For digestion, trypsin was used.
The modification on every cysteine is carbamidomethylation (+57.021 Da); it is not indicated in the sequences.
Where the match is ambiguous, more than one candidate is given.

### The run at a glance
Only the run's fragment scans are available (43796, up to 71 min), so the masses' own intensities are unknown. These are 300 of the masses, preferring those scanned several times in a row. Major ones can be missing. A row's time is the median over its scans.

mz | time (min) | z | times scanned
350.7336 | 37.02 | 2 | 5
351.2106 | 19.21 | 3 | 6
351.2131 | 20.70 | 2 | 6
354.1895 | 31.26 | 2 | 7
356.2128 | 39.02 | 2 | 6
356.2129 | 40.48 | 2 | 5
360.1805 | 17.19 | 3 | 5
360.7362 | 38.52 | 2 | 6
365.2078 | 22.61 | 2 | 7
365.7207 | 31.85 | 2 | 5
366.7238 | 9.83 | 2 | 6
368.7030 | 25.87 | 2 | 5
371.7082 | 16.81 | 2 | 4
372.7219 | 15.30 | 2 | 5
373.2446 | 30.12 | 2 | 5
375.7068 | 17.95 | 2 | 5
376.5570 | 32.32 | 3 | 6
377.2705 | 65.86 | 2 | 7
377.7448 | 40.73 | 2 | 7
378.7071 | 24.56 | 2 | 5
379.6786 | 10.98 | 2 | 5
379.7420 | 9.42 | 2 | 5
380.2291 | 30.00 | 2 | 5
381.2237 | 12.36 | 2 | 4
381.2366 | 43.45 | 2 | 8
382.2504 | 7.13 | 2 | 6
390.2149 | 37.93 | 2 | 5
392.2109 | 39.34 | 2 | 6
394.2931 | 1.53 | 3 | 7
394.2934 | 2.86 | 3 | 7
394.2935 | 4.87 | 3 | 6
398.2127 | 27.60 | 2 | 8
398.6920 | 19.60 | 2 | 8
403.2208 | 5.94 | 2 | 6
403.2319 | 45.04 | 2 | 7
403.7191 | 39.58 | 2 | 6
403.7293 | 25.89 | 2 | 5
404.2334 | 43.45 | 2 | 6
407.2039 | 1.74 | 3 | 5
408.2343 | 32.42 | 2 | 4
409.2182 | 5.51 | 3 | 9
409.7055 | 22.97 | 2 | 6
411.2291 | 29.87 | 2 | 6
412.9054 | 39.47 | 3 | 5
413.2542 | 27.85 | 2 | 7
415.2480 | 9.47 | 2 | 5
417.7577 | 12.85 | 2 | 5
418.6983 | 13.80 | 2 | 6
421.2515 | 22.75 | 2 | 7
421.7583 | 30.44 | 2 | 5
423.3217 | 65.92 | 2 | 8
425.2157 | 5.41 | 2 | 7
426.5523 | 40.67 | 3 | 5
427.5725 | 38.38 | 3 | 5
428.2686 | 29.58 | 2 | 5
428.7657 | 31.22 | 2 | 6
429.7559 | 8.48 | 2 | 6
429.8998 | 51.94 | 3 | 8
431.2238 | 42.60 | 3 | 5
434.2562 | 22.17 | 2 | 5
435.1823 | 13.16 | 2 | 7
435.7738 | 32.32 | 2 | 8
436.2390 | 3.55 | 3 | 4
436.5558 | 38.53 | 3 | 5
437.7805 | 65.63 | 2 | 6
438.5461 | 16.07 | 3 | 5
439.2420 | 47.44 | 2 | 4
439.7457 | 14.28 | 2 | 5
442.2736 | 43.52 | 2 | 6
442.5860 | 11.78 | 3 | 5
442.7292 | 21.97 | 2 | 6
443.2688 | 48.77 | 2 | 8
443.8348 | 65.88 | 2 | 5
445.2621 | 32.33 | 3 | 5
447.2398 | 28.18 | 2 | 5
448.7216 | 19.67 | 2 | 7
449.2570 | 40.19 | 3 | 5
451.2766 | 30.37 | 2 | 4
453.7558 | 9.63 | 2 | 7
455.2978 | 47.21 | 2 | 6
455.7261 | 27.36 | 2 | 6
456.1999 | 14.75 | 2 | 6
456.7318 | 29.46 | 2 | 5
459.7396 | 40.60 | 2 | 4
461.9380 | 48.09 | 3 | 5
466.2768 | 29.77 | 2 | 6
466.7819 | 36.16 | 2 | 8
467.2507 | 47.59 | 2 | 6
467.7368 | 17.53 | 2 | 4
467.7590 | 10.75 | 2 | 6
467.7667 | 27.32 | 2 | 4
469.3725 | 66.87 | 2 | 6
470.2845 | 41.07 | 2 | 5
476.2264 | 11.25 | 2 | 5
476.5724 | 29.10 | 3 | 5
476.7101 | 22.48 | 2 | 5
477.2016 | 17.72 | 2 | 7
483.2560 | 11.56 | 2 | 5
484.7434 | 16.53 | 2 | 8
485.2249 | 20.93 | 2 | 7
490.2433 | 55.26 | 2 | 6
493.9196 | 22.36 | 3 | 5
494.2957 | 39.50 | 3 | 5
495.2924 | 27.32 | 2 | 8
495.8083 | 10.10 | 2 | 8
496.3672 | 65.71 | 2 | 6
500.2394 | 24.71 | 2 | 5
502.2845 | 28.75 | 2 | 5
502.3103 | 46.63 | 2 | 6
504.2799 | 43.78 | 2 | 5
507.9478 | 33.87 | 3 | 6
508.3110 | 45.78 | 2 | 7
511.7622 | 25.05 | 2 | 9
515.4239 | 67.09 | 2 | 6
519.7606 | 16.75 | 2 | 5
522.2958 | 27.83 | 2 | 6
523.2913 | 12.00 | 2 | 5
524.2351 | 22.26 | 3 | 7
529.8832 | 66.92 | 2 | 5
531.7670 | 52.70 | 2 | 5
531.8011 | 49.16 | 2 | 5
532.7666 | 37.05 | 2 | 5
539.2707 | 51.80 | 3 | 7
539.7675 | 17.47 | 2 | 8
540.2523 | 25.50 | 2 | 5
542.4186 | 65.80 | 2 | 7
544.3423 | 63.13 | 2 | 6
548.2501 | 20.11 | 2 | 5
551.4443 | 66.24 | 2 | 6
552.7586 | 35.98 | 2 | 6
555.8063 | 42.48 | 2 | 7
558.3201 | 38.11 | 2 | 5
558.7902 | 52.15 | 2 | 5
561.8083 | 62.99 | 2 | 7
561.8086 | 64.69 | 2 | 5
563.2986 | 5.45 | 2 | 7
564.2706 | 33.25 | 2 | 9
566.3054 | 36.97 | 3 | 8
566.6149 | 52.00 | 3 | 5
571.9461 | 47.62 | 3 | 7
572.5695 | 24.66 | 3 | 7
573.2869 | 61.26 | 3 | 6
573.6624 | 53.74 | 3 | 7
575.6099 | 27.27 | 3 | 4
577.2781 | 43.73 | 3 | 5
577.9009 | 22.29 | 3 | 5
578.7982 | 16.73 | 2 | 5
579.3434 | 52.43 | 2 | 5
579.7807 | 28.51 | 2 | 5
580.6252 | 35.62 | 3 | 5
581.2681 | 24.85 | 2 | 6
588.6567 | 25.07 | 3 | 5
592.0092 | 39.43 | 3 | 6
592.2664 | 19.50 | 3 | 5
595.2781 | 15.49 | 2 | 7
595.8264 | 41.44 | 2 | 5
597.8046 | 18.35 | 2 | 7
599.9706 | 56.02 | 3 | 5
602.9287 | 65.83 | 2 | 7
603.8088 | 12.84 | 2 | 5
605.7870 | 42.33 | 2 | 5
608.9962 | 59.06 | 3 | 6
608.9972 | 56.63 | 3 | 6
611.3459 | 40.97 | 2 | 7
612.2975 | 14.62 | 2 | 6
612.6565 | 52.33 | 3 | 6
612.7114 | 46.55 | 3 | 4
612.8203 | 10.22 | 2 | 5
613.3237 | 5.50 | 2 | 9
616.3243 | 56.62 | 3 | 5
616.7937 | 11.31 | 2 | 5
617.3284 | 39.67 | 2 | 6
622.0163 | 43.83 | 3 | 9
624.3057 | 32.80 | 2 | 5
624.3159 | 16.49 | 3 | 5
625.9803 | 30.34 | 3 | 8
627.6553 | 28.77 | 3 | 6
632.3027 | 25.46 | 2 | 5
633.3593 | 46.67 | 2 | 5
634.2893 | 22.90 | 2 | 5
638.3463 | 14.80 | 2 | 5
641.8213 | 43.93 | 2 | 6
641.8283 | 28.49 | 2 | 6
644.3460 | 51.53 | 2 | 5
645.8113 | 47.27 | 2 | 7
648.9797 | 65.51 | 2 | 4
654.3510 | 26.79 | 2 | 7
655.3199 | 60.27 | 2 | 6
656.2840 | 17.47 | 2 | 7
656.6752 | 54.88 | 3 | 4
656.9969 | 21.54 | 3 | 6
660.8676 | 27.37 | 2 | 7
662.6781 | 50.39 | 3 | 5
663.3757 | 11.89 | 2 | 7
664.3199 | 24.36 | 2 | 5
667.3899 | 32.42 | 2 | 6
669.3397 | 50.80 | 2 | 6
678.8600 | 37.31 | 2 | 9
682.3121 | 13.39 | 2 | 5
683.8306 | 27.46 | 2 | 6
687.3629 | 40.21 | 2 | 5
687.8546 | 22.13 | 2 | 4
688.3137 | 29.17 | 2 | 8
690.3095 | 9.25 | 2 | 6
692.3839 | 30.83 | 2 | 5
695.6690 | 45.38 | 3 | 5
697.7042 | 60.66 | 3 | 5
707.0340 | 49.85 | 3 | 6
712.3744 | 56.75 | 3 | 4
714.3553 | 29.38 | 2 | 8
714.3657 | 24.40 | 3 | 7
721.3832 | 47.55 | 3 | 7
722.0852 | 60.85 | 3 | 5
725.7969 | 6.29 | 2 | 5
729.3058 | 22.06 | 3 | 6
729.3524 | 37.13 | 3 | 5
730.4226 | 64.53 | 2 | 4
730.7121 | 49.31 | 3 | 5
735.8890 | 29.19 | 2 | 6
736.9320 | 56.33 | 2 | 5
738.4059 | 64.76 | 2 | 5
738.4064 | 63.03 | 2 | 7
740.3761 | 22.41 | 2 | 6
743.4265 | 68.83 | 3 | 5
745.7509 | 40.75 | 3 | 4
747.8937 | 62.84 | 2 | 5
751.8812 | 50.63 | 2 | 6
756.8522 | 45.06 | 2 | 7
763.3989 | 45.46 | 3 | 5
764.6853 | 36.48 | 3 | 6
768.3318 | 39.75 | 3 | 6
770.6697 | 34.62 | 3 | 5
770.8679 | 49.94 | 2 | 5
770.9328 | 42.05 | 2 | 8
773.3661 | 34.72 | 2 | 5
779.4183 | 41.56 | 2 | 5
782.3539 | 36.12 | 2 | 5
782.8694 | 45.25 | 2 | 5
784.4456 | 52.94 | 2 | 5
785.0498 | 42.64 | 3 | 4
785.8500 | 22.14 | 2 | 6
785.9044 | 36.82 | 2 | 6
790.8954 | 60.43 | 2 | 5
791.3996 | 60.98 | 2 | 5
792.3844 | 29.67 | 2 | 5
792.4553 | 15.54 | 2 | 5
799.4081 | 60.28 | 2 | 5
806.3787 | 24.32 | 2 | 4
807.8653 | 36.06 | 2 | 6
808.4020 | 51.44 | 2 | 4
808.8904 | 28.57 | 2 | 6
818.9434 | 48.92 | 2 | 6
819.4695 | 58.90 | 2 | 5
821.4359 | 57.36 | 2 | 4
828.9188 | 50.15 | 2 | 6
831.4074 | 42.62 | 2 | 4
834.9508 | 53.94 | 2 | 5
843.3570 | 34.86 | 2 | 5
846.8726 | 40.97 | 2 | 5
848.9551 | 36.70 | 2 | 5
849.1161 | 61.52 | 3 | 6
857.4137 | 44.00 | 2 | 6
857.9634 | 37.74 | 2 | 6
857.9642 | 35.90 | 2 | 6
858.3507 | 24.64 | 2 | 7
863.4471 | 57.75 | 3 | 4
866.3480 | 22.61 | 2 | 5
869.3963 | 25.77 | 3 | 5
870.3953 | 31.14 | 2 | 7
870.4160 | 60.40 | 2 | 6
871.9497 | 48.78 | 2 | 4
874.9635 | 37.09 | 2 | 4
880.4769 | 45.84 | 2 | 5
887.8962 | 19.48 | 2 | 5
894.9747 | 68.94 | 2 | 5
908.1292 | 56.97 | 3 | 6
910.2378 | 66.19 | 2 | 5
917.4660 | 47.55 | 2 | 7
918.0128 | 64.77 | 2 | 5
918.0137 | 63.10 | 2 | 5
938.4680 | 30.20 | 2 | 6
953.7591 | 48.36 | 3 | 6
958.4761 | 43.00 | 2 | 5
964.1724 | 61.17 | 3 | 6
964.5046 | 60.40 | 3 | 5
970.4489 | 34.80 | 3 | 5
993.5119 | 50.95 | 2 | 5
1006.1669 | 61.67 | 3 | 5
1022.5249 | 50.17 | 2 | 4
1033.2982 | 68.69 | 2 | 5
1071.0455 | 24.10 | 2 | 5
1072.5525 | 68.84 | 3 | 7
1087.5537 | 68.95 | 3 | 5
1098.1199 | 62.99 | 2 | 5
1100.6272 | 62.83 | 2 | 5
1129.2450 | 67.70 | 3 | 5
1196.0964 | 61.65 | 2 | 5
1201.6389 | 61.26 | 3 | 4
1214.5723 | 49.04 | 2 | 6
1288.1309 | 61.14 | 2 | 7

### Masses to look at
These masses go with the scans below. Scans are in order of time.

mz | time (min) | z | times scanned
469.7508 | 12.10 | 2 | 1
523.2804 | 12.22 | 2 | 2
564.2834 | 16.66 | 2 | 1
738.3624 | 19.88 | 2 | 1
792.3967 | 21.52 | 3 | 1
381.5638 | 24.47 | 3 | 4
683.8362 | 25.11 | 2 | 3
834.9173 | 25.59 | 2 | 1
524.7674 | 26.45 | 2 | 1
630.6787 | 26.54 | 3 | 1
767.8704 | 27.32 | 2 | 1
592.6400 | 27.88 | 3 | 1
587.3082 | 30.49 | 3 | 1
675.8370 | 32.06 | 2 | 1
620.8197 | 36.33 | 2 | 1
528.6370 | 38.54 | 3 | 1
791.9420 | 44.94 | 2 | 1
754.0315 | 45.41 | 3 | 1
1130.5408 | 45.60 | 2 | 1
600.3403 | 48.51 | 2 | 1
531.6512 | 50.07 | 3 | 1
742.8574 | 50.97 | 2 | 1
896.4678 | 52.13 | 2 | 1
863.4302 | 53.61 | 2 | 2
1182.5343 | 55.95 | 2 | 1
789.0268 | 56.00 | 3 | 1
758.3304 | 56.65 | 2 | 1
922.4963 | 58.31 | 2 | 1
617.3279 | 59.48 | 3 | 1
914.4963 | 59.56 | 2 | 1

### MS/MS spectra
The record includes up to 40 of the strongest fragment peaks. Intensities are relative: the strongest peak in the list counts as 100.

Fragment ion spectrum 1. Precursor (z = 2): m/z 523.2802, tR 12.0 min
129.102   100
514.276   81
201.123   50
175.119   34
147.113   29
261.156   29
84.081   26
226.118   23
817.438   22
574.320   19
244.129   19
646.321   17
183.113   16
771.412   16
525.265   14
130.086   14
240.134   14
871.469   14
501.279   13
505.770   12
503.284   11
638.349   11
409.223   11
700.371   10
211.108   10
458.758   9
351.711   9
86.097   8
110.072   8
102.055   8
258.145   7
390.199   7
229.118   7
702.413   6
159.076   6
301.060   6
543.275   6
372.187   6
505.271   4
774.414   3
ID: EVDKAIENK, 99%
Peak assignments:
y1 147.113
y2 261.156
y3 390.199
y4 503.284
y5 574.320
y6 702.413
y6^2 351.711
y7 817.438
y7^2 409.223
y8^2 458.758
b2 229.118
b5 543.275
y1-H2O 129.102
y1-NH3 130.086
y2-NH3 244.129
y3-H2O 372.187
b2-H2O 211.108
b5-H2O 525.265
b6-H2O 638.349
a1 102.055
a2 201.123
parent-H2O^2 514.276
imm(K-NH3) 84.081
imm(L/I) 86.097

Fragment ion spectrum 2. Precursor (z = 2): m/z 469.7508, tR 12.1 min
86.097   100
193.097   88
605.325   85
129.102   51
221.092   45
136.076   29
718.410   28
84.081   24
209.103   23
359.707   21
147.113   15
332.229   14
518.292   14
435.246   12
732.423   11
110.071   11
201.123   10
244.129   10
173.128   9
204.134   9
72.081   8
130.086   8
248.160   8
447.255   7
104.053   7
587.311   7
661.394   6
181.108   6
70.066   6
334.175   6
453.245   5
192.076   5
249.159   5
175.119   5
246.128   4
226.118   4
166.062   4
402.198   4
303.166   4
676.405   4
ID: GYISADKGK, 99%
Peak assignments:
y1 147.113
y2 204.134
y3 332.229
y4 447.255
y5 518.292
y6 605.325
y6^2 303.166
y7 718.410
y7^2 359.707
b2 221.092
b3 334.175
y1-H2O 129.102
y1-NH3 130.086
y6-H2O 587.311
a2 193.097
IS-CO internal 173.128
IS internal 201.123
DK internal 244.129
SADK internal 402.198
imm(K-NH3) 84.081
imm(L/I) 86.097
imm(Y) 136.076

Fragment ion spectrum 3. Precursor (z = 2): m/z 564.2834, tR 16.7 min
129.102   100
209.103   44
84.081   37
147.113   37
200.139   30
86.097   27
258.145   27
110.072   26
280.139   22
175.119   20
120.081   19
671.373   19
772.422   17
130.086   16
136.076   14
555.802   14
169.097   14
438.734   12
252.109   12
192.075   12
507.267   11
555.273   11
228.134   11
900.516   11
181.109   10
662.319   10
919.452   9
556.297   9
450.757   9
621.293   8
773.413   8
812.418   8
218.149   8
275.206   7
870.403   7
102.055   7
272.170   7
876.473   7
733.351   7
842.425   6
ID: AHALNPEHPAA, 99%
Peak assignments:
y3 258.145
y6 621.293
y9 919.452
b2 209.103
b3 280.139
b5 507.267
b7 733.351
b8 870.403
a2 181.109
a8 842.425
parent-H2O^2 555.273
imm(L/I) 86.097
imm(E) 102.055
imm(H) 110.072

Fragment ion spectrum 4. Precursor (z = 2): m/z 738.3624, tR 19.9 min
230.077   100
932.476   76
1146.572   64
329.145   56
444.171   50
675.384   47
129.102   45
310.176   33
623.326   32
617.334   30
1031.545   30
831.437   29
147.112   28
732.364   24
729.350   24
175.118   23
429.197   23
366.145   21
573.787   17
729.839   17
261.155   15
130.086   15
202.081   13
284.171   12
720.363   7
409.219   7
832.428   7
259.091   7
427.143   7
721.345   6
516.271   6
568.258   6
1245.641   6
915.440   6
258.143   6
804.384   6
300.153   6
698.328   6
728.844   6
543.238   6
ID: NDVDVTVDNRAEK with an M+1 precursor, 99%
Peak assignments:
y1 147.112
y5 617.334
y6 732.364
y7 831.437
y8 932.476
y9 1031.545
y9^2 516.271
y10 1146.572
y10^2 573.787
y11 1245.641
y11^2 623.326
b2 230.077
b3 329.145
b4 444.171
b5 543.238
y1-H2O 129.102
y1-NH3 130.086
y2-H2O 258.143
b4-NH3 427.143
a2 202.081
parent-NH3^2 729.350
DVDV internal 429.197

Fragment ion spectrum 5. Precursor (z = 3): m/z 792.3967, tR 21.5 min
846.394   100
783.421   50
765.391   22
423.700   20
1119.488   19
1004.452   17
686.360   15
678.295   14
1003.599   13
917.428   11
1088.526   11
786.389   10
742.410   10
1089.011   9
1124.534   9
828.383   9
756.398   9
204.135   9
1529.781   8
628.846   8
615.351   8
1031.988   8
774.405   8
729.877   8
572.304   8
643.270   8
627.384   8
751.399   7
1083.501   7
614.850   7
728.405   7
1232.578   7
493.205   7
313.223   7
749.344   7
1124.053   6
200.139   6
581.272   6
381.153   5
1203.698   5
ID: KALGTGVDKSGEIDSAPAGTNSDGK, 99%
Peak assignments:
y2 204.135
y8 749.344
y9 846.394
y9^2 423.700
y10 917.428
y11 1004.452
y12 1119.488
y13 1232.578
y22^2 1031.988
y23^2 1088.526
y24^2 1124.053
b2 200.139
b3 313.223
b7 627.384
b8 742.410
b12^2 572.304
b13^2 628.846
b14^2 686.360
b15^2 729.877
b16 1529.781
b16^2 765.391
y9-H2O 828.383
b16-H2O^2 756.398
parent-H2O^3 786.389

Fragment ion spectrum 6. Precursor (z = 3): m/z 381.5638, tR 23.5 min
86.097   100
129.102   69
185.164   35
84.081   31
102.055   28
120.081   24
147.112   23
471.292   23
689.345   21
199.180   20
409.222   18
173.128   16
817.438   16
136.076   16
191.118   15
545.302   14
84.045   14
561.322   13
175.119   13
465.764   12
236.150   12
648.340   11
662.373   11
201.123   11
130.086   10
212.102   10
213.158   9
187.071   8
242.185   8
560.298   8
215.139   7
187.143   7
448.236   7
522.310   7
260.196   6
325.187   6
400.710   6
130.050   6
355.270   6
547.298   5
ID: VLIKEINGEK, 99%
Peak assignments:
y1 147.112
y5 560.298
y6 689.345
y7 817.438
y7^2 409.222
y8^2 465.764
y9^2 522.310
b2 213.158
y1-H2O 129.102
y1-NH3 130.086
y7-NH3^2 400.710
a2 185.164
LIK internal 355.270
imm(E-H2O) 84.045
imm(K-NH3) 84.081
imm(L/I) 86.097
imm(E) 102.055

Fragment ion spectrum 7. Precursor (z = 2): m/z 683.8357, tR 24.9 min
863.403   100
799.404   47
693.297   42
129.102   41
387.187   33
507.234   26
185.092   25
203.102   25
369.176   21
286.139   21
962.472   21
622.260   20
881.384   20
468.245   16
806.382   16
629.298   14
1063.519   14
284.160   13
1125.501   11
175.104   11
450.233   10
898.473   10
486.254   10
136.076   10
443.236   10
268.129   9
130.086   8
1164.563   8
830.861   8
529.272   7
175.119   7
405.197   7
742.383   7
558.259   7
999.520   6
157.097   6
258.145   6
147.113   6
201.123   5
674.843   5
ID: TTTTVGLADGM[Oxidation]QR, 99%
Peak assignments:
y1 175.119
y4 507.234
y5 622.260
y6 693.297
y7 806.382
y8 863.403
y9 962.472
y10 1063.519
y11 1164.563
b2 203.102
b4 405.197
y4-CH4SO 443.236
y5-CH4SO 558.259
y6-CH4SO 629.298
y7-CH4SO 742.383
y8-CH4SO 799.404
y9-CH4SO 898.473
y10-CH4SO 999.520
b2-H2O 185.092
b3-H2O 286.139
b4-H2O 387.187
b5-H2O 486.254
VG-CO internal 129.102
VG internal 157.097
TV internal 201.123
TVG internal 258.145

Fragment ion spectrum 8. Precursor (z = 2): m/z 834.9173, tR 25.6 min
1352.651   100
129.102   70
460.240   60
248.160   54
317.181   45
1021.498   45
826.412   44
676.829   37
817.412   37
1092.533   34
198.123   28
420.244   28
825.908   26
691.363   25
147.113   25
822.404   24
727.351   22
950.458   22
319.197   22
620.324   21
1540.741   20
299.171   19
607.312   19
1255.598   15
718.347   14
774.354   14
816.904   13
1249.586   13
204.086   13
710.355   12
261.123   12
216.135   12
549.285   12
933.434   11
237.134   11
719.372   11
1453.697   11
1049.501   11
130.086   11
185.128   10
ID: KSTPYAAQMAAETATK, 99%
Peak assignments:
y1 147.113
y2 248.160
y3 319.197
y4 420.244
y5 549.285
y6 620.324
y7 691.363
y8 822.404
y9 950.458
y10 1021.498
y11 1092.533
y12 1255.598
y13 1352.651
y13^2 676.829
y14 1453.697
y14^2 727.351
y15 1540.741
b2 216.135
b3 317.181
b7 719.372
b10 1049.501
b12 1249.586
y1-H2O 129.102
y1-NH3 130.086
y9-NH3 933.434
y14-H2O^2 718.347
b2-H2O 198.123
b3-H2O 299.171
parent-H2O^2 825.908
PY internal 261.123
parent-H2O^2 13C 826.412

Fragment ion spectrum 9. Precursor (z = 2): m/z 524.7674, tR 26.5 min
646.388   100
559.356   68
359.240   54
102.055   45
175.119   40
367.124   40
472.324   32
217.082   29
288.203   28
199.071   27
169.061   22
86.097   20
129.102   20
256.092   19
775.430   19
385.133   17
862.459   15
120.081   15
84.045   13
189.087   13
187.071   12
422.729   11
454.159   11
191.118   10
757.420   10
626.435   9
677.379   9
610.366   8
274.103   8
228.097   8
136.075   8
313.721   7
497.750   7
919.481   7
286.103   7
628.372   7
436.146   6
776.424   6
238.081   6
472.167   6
ID: none found

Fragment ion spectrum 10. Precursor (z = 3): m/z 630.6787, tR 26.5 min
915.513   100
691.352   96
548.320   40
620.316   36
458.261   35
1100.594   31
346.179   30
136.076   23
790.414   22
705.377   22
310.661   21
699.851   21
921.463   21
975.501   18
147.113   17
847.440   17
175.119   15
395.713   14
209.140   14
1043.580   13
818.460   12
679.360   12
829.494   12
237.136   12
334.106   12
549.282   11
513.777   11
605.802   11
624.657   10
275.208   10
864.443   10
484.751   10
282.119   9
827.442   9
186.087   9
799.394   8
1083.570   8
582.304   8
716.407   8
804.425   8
ID: HVSPAGAAVGQPLSDVEKK, 90%
Peak assignments:
y1 147.113
y2 275.208
y6 705.377
y7 818.460
y8 915.513
y8^2 458.261
y9 1043.580
y10 1100.594
y17^2 827.442
b2 237.136
b6 549.282
b7 620.316
b7^2 310.661
b8 691.352
b8^2 346.179
b9 790.414
b9^2 395.713
b10 847.440
b11 975.501
y9-NH3^2 513.777
y10-NH3 1083.570
b17-H2O^2 799.394
a2 209.140
GQ internal 186.087
Apparently also in the isolation window: SGHKKPGFEGGQMPLYR, 3+, precursor 630.32. Ions: y1 175.119, b3 282.119, y4 548.320, y5 679.360, y7 864.443, y8 921.463

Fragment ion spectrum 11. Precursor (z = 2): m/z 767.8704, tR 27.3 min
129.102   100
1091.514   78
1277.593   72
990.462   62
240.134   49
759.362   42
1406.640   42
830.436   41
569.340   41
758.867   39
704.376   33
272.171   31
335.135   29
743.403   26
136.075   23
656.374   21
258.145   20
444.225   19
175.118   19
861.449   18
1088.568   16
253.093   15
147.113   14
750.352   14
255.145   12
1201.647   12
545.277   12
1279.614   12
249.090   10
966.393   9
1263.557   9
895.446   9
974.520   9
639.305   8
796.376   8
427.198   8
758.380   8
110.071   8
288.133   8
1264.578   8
ID: KEWTCSSSPSLPR, 99%
Peak assignments:
y1 175.118
y2 272.171
y5 569.340
y6 656.374
y7 743.403
y8 830.436
y9 990.462
y10 1091.514
y11 1277.593
y11^2 639.305
y12 1406.640
b2 258.145
b3 444.225
b4 545.277
b8 966.393
b11 1263.557
y2-NH3 255.145
b2-H2O 240.134
b3-NH3 427.198
parent-H2O^2 758.867
parent-NH3^2 759.362
WT internal 288.133

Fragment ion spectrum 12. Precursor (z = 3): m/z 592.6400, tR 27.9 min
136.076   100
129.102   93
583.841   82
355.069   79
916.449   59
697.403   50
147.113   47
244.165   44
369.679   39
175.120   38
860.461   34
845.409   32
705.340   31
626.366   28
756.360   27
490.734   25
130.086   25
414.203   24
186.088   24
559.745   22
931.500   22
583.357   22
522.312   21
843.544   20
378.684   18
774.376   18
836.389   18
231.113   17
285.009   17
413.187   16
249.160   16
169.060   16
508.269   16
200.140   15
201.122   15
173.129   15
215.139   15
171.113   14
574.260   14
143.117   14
ID: RGDIGSTSAAYAVGH[Oxidation]LGK, 35%
Peak assignments:
y1 147.113
y6 626.366
y7 697.403
y8 860.461
y9 931.500
b8 774.376
b9 845.409
b10 916.449
y1-H2O 129.102
y1-NH3 130.086
b8-H2O 756.360
b8-H2O^2 378.684
b9-H2O^2 414.203
imm(Y) 136.076

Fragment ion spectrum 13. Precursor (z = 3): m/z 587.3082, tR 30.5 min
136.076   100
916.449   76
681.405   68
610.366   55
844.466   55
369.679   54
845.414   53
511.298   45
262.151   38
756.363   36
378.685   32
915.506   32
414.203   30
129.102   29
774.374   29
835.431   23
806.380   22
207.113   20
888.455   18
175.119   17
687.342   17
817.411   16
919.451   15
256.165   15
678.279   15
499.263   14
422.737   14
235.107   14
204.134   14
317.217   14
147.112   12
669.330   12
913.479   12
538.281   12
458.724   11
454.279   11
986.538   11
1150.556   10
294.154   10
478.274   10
ID: RGDIGSTSAAYAVGHLGK, 99%
Peak assignments:
y1 147.112
y2 204.134
y3 317.217
y4 454.279
y5 511.298
y6 610.366
y7 681.405
y8 844.466
y8^2 422.737
y9 915.506
y10 986.538
b5 499.263
b7 687.342
b8 774.374
b9 845.414
b10 916.449
b10^2 458.724
b12 1150.556
y1-H2O 129.102
b7-H2O 669.330
b8-H2O 756.363
b8-H2O^2 378.685
b9-H2O^2 414.203
a9 817.411
a10 888.455
AY-CO internal 207.113
AY internal 235.107
VGH internal 294.154
imm(Y) 136.076
Apparently also in the isolation window: VGVIKDWDSR, 2+, precursor 587.82. Ions: y1 175.119, b3 256.165, y2 262.151, y5 678.279, y6 806.380, b8 913.479

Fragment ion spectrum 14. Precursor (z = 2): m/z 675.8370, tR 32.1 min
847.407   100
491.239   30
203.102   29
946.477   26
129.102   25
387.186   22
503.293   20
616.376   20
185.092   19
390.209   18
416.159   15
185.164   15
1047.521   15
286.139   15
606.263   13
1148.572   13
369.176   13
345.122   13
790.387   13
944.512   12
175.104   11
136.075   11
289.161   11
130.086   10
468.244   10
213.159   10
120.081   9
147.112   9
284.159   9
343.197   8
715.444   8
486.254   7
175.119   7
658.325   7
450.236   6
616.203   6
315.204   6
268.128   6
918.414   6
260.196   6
Relative to scan 7, the neutral mass is about 16.00 Da lighter. Shared peaks include scan 7's b2 and y1. Shifted by that mass: that scan's y4 to 491.239, y5 to 606.263, y7 to 790.387, y8 to 847.407, y9 to 946.477.
ID: TTTTVGLADGMQR, 99%
Peak assignments:
y1 175.119
y4 491.239
y5 606.263
y7 790.387
y8 847.407
y9 946.477
y10 1047.521
y11 1148.572
b2 203.102
b2-H2O 185.092
b3-H2O 286.139
b4-H2O 387.186
b5-H2O 486.254

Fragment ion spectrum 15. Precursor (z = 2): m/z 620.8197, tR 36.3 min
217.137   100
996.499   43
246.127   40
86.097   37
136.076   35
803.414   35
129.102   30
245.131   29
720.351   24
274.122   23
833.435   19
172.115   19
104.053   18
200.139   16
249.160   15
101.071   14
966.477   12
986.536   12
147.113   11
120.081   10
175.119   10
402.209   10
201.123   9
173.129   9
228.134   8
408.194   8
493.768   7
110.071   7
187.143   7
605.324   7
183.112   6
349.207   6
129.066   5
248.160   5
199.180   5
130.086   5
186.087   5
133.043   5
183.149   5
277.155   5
ID: MIYLDNAATTK, 90%
Peak assignments:
y1 147.113
y2 248.160
y3 349.207
y6 605.324
y7 720.351
y8 833.435
y9 996.499
b2 245.131
b3 408.194
y1-H2O 129.102
y1-NH3 130.086
a2 217.137
NA internal 186.087
IY-CO internal 249.160
IY internal 277.155
imm(L/I) 86.097
imm(M) 104.053
imm(Y) 136.076

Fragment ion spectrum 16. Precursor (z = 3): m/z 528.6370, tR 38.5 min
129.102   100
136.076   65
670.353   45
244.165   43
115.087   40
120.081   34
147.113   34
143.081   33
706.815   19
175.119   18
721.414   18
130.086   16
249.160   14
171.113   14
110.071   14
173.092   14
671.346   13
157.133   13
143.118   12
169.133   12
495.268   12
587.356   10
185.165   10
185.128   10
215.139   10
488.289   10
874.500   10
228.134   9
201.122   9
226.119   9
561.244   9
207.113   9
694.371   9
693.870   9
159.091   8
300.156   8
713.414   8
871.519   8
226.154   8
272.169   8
ID: AAGGTNKINGLVMLPK, 90%
Peak assignments:
y1 147.113
y2 244.165
y4 488.289
y5 587.356
y14^2 721.414
b2 143.081
y1-H2O 129.102
y1-NH3 130.086
y2-H2O 226.154
a2 115.087

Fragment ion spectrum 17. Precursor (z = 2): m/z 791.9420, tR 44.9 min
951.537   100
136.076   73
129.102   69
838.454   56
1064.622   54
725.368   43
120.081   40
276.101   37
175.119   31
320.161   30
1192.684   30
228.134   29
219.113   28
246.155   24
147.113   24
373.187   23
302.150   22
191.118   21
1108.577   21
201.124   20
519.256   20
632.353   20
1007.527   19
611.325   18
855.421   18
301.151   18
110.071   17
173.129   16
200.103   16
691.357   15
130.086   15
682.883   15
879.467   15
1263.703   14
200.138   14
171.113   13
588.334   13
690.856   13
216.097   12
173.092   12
ID: AFTAQIIINHVEAR, 99%
Peak assignments:
y1 175.119
y2 246.155
y5 611.325
y6 725.368
y7 838.454
y8 951.537
y9 1064.622
y10 1192.684
y12^2 682.883
b2 219.113
b3 320.161
b5 519.256
y10-NH3^2 588.334
b3-H2O 302.150
b4-H2O 373.187
a2 191.118
TA internal 173.092
AQ internal 200.103
IN-CO internal 200.138
IN internal 228.134
TAQ internal 301.151
imm(H) 110.071
imm(F) 120.081

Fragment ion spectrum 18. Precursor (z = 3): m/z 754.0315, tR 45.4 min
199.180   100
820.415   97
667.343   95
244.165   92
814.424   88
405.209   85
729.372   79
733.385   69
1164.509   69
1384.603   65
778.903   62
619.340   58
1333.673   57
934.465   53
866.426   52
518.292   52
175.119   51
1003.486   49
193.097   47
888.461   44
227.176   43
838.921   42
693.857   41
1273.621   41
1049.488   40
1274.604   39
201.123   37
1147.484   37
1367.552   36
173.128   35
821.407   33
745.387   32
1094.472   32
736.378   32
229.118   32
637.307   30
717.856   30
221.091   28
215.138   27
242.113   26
ID: LIGTTAGYVGYDDNSNTLTER, 99%
Peak assignments:
y1 175.119
y3 405.209
y4 518.292
y5 619.340
y6 733.385
y7 820.415
y8 934.465
y9 1049.488
y10 1164.509
y12 1384.603
b2 227.176
y10-NH3 1147.484
y12-NH3 1367.552
a2 199.180
GY-CO internal 193.097
TL internal 215.138
GY internal 221.091

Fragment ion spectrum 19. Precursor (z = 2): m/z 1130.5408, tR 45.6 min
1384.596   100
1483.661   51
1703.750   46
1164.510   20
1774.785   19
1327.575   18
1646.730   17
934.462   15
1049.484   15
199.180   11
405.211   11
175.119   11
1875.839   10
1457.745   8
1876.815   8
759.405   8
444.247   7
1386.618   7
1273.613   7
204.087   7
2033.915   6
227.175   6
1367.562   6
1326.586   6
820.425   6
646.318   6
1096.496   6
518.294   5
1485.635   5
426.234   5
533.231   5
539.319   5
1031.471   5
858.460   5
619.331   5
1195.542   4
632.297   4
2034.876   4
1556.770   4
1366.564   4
Same neutral mass as scan 18, in a different charge state and at about the same time. Shared peaks include scan 18's b2, y1, y3, y4, y8, y9, y10 and y12.
ID: LIGTTAGYVGYDDNSNTLTER, 99%
Peak assignments:
y1 175.119
y3 405.211
y4 518.294
y8 934.462
y9 1049.484
y10 1164.510
y11 1327.575
y12 1384.596
y13 1483.661
y14 1646.730
y15 1703.750
y16 1774.785
y17 1875.839
y19 2033.915
b2 227.175
y9-H2O 1031.471
y12-NH3 1367.562
b6-H2O 539.319
b8-H2O 759.405
a2 199.180

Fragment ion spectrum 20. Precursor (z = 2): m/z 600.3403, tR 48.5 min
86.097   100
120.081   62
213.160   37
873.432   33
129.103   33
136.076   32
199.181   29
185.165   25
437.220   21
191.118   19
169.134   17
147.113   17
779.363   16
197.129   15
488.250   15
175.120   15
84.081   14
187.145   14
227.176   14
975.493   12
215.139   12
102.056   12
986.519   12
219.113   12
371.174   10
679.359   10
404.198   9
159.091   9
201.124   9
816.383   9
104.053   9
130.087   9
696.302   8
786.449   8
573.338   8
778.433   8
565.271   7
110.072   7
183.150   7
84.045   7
ID: LVLPELTEER with an M+1 precursor, 55%
Peak assignments:
y1 175.120
y7 873.432
y7^2 437.220
y8 986.519
b2 213.160
a2 185.165
imm(E-H2O) 84.045
imm(L/I) 86.097
imm(E) 102.056

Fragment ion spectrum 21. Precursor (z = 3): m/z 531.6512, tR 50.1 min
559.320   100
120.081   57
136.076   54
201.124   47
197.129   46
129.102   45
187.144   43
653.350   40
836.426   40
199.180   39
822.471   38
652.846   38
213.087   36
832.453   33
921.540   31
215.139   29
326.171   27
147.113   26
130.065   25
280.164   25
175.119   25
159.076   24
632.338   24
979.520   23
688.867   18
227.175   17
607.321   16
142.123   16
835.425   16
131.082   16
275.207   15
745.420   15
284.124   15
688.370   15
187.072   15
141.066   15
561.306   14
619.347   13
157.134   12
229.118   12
ID: KGITPPIDVLPSLSR, 90%
Peak assignments:
y1 175.119
y5 559.320
y5^2 280.164
b8 822.471
b9 921.540

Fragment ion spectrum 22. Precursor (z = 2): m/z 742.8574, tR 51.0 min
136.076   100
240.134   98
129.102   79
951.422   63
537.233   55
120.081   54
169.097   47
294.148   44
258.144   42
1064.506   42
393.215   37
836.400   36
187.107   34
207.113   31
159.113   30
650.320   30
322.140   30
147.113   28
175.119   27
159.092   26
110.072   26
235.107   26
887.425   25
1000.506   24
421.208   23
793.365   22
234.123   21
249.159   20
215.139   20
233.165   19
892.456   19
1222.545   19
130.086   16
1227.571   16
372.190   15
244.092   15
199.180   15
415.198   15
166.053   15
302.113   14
ID: VSAYIDWINEKM[Oxidation], 99%
Peak assignments:
y1 166.053
y2 294.148
y4 537.233
y5 650.320
y6 836.400
y7 951.422
y8 1064.506
y9 1227.571
b2 187.107
b3 258.144
b4 421.208
y7-CH4SO 887.425
y8-CH4SO 1000.506
b2-H2O 169.097
b3-H2O 240.134
a2 159.113
a4 393.215
AY-CO internal 207.113
AY internal 235.107
NE internal 244.092
DW internal 302.113
SAY internal 322.140
IDW internal 415.198
imm(Y) 136.076
imm(W) 159.092

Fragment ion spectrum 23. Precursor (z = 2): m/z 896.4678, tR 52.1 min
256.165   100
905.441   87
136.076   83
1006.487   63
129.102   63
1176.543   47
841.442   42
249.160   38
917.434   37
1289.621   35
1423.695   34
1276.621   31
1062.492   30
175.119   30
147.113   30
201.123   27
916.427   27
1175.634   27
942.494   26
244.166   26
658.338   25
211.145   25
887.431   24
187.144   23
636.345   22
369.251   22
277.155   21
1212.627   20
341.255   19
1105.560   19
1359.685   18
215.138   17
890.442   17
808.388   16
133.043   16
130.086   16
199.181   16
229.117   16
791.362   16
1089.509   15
ID: AALIFGNVTPGDAGTLM[Oxidation]K, 99%
Peak assignments:
y1 147.113
y6 636.345
y8 808.388
y9 905.441
y10 1006.487
y11 1105.560
y13 1276.621
y14 1423.695
b3 256.165
b4 369.251
y1-H2O 129.102
y1-NH3 130.086
y8-NH3 791.362
y9-CH4SO 841.442
y9-H2O 887.431
y10-CH4SO 942.494
y13-CH4SO 1212.627
y14-CH4SO 1359.685
a4 341.255

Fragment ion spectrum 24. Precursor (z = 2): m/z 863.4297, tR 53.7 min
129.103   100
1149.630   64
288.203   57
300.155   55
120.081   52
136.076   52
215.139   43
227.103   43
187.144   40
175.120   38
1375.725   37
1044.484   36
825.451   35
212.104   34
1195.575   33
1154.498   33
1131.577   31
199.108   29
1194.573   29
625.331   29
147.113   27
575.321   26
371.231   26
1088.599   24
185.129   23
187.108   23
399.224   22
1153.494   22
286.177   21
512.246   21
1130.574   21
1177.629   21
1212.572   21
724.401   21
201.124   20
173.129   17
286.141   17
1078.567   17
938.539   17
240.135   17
ID: TLAATLFDDEQNMVR with an M+2 precursor, 30%
Peak assignments:
y1 175.120
y9 1153.494
b2 215.139
b3 286.177
a2 187.144
imm(F) 120.081
y9 13C 1154.498

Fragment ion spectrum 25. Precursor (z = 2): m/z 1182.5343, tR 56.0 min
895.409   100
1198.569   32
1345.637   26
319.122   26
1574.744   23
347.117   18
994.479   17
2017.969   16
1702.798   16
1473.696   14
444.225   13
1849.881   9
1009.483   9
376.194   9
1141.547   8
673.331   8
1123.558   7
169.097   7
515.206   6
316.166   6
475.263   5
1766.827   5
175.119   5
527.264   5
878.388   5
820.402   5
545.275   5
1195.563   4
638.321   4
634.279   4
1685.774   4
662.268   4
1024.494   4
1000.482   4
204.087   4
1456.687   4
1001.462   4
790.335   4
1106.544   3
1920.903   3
ID: CWPAFQTQFGFVPCYVNSR, 99%
Peak assignments:
y1 175.119
y3 376.194
y4 475.263
y5 638.321
y7 895.409
y8 994.479
y9 1141.547
y10 1198.569
y11 1345.637
y12 1473.696
y13 1574.744
y14 1702.798
y15 1849.881
y16 1920.903
y17 2017.969
y17^2 1009.483
b2 347.117
b4 515.206
b6 790.335
y7-NH3 878.388
y14-NH3 1685.774
y17-H2O^2 1000.482
a2 319.122
PA internal 169.097
PAF internal 316.166
PAFQ internal 444.225
PAFQT internal 545.275
PAFQTQ internal 673.331

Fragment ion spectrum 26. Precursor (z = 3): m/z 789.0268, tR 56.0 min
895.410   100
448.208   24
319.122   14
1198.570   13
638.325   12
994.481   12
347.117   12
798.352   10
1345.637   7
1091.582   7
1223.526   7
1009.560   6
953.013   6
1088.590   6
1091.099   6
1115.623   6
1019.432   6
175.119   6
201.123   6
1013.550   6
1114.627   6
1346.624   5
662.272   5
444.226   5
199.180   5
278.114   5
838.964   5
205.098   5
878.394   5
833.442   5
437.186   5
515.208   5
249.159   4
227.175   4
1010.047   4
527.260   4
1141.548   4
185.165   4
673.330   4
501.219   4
ID: CWPAFQTQFGFVPCYVNSR with an M+1 precursor, 98%
Peak assignments:
y1 175.119
y5 638.325
y6 798.352
y7 895.410
y7^2 448.208
y8 994.481
y9 1141.548
y10 1198.570
y11 1345.637
y11^2 673.330
b2 347.117
b4 515.208
b5 662.272
b8 1019.432
b10 1223.526
a2 319.122
FG internal 205.098
PAFQ internal 444.226

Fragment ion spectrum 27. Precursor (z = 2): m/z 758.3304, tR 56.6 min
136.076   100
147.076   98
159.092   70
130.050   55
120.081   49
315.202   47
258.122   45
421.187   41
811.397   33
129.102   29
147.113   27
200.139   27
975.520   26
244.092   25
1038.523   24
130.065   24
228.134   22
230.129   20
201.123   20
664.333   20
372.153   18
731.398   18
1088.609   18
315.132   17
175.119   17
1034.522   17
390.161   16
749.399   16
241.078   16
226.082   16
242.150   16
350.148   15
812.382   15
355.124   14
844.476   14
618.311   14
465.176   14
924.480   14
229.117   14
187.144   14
ID: WAYYWDLQNEQ, 90%
Peak assignments:
y1 147.076
y3 390.161
b2 258.122
b3 421.187
y1-NH3 130.050
y3-H2O 372.153
a2 230.129
DL-CO internal 201.123
NE-H2O internal 226.082
DL internal 229.117
LQ internal 242.150
NE internal 244.092
YW internal 350.148
YWD internal 465.176
imm(Y) 136.076
imm(W) 159.092

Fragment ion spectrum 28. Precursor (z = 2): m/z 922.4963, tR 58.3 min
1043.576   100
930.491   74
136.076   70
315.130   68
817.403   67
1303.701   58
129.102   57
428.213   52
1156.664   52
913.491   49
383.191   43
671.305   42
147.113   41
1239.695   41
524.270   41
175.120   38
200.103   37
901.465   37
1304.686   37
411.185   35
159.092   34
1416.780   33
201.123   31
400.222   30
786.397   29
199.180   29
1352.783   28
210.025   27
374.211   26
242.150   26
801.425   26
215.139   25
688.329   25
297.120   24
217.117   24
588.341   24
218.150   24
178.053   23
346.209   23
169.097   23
ID: QADIIM[Oxidation]ILINDELQAK, 99%
Peak assignments:
y1 147.113
y2 218.150
y3 346.209
y5 588.341
y7 817.403
y8 930.491
y9 1043.576
y10 1156.664
y11 1303.701
y12 1416.780
b2 200.103
b3 315.130
b4 428.213
b6 688.329
b7 801.425
y1-H2O 129.102
y2-NH3 201.123
y11-CH4SO 1239.695
y12-CH4SO 1352.783
b3-H2O 297.120
b4-NH3 411.185
b5-NH3 524.270
b6-NH3 671.305
a4 400.222
parent-H2O^2 913.491
LQ internal 242.150
IIM[Oxidation] internal 374.211

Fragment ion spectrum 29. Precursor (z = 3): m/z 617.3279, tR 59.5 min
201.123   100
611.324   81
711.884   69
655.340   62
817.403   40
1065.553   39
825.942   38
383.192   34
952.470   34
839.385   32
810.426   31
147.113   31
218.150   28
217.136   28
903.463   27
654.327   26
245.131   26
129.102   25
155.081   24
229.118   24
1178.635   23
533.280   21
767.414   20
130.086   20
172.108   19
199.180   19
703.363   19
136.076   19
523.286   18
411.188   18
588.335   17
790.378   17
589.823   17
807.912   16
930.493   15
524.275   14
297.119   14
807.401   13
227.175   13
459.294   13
Relative to scan 28, the neutral mass is about 5.98 Da heavier. The peaks in common include scan 28's y1, y2 and y5.
ID: QADIIMILINDELQAK plus a sodium ion in place of a proton (+21.982 Da), site not determined, 90%
Peak assignments:
y1 147.113
y2 218.150
y4 459.294
y5 588.335
y7 839.385
y8 952.470
y9 1065.553
y9^2 533.280
y10 1178.635
y10^2 589.823
y11^2 655.340
y12^2 711.884
y14^2 825.942
y1-H2O 129.102
y1-NH3 130.086
y2-NH3 201.123
b3-H2O 297.119
b4-NH3 411.188
b5-H2O 523.286
b5-NH3 524.275
b6-H2O 654.327
b7-H2O 767.414
a2 172.108
parent-H2O^3 611.324
II-CO internal 199.180
IM-CO internal 217.136
II internal 227.175
DI internal 229.118
IM internal 245.131

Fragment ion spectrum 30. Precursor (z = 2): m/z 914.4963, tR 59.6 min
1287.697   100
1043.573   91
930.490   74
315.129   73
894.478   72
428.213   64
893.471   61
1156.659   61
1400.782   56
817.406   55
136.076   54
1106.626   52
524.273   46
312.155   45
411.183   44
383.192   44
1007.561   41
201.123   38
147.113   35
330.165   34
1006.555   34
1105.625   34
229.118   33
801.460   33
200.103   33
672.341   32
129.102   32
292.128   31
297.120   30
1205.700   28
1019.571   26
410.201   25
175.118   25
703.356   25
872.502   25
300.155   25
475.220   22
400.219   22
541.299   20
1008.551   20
Against scan 28, the neutral mass is about 16.00 Da lighter. Recurring here: that scan's b2, b3, b4, y1, y7, y8, y9 and y10. Moved by the same mass: scan 28's b6 to 672.341, y11 to 1287.697, y12 to 1400.782.
ID: QADIIMILINDELQAK, 99%
Peak assignments:
y1 147.113
y6 703.356
y7 817.406
y8 930.490
y9 1043.573
y10 1156.659
y11 1287.697
y12 1400.782
b2 200.103
b3 315.129
b4 428.213
b5 541.299
b6 672.341
y1-H2O 129.102
y2-NH3 201.123
b3-H2O 297.120
b4-H2O 410.201
b4-NH3 411.183
b5-NH3 524.273
a4 400.219
ADI internal 300.155
Apparently also in the isolation window: DLTYQVVLGEYNLAVK, 2+, precursor 912.99. Ions: b2 229.118, b3 330.165, y8 893.471, y9 1006.555, y10 1105.625

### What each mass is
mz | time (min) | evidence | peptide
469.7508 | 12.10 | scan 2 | GYISADKGK
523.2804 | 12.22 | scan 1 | EVDKAIENK
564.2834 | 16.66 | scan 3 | AHALNPEHPAA
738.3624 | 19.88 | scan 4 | NDVDVTVDNRAEK with an M+1 precursor
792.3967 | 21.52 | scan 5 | KALGTGVDKSGEIDSAPAGTNSDGK
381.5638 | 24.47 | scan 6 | VLIKEINGEK
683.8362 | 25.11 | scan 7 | TTTTVGLADGM[Oxidation]QR
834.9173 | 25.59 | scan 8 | KSTPYAAQMAAETATK
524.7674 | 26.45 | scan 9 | unknown
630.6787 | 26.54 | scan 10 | HVSPAGAAVGQPLSDVEKK
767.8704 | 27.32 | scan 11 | KEWTCSSSPSLPR
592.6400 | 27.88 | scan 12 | RGDIGSTSAAYAVGH[Oxidation]LGK (only a guess)
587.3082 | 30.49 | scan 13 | RGDIGSTSAAYAVGHLGK
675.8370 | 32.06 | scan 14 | TTTTVGLADGMQR
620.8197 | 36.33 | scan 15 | MIYLDNAATTK
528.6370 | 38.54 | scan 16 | AAGGTNKINGLVMLPK
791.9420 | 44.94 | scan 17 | AFTAQIIINHVEAR
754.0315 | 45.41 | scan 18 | LIGTTAGYVGYDDNSNTLTER
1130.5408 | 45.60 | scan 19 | LIGTTAGYVGYDDNSNTLTER
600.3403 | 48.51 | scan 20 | LVLPELTEER with an M+1 precursor (uncertain)
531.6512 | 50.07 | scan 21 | KGITPPIDVLPSLSR
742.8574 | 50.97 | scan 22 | VSAYIDWINEKM[Oxidation]
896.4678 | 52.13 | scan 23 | AALIFGNVTPGDAGTLM[Oxidation]K
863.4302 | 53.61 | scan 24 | TLAATLFDDEQNMVR with an M+2 precursor (only a guess)
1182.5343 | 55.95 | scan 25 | CWPAFQTQFGFVPCYVNSR
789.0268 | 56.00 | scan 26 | CWPAFQTQFGFVPCYVNSR with an M+1 precursor
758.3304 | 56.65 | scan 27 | WAYYWDLQNEQ
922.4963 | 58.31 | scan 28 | QADIIM[Oxidation]ILINDELQAK
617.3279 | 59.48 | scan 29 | QADIIMILINDELQAK and a sodium ion in place of a proton (+21.982 Da), position not fixed by the fragments
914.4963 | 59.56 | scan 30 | QADIIMILINDELQAK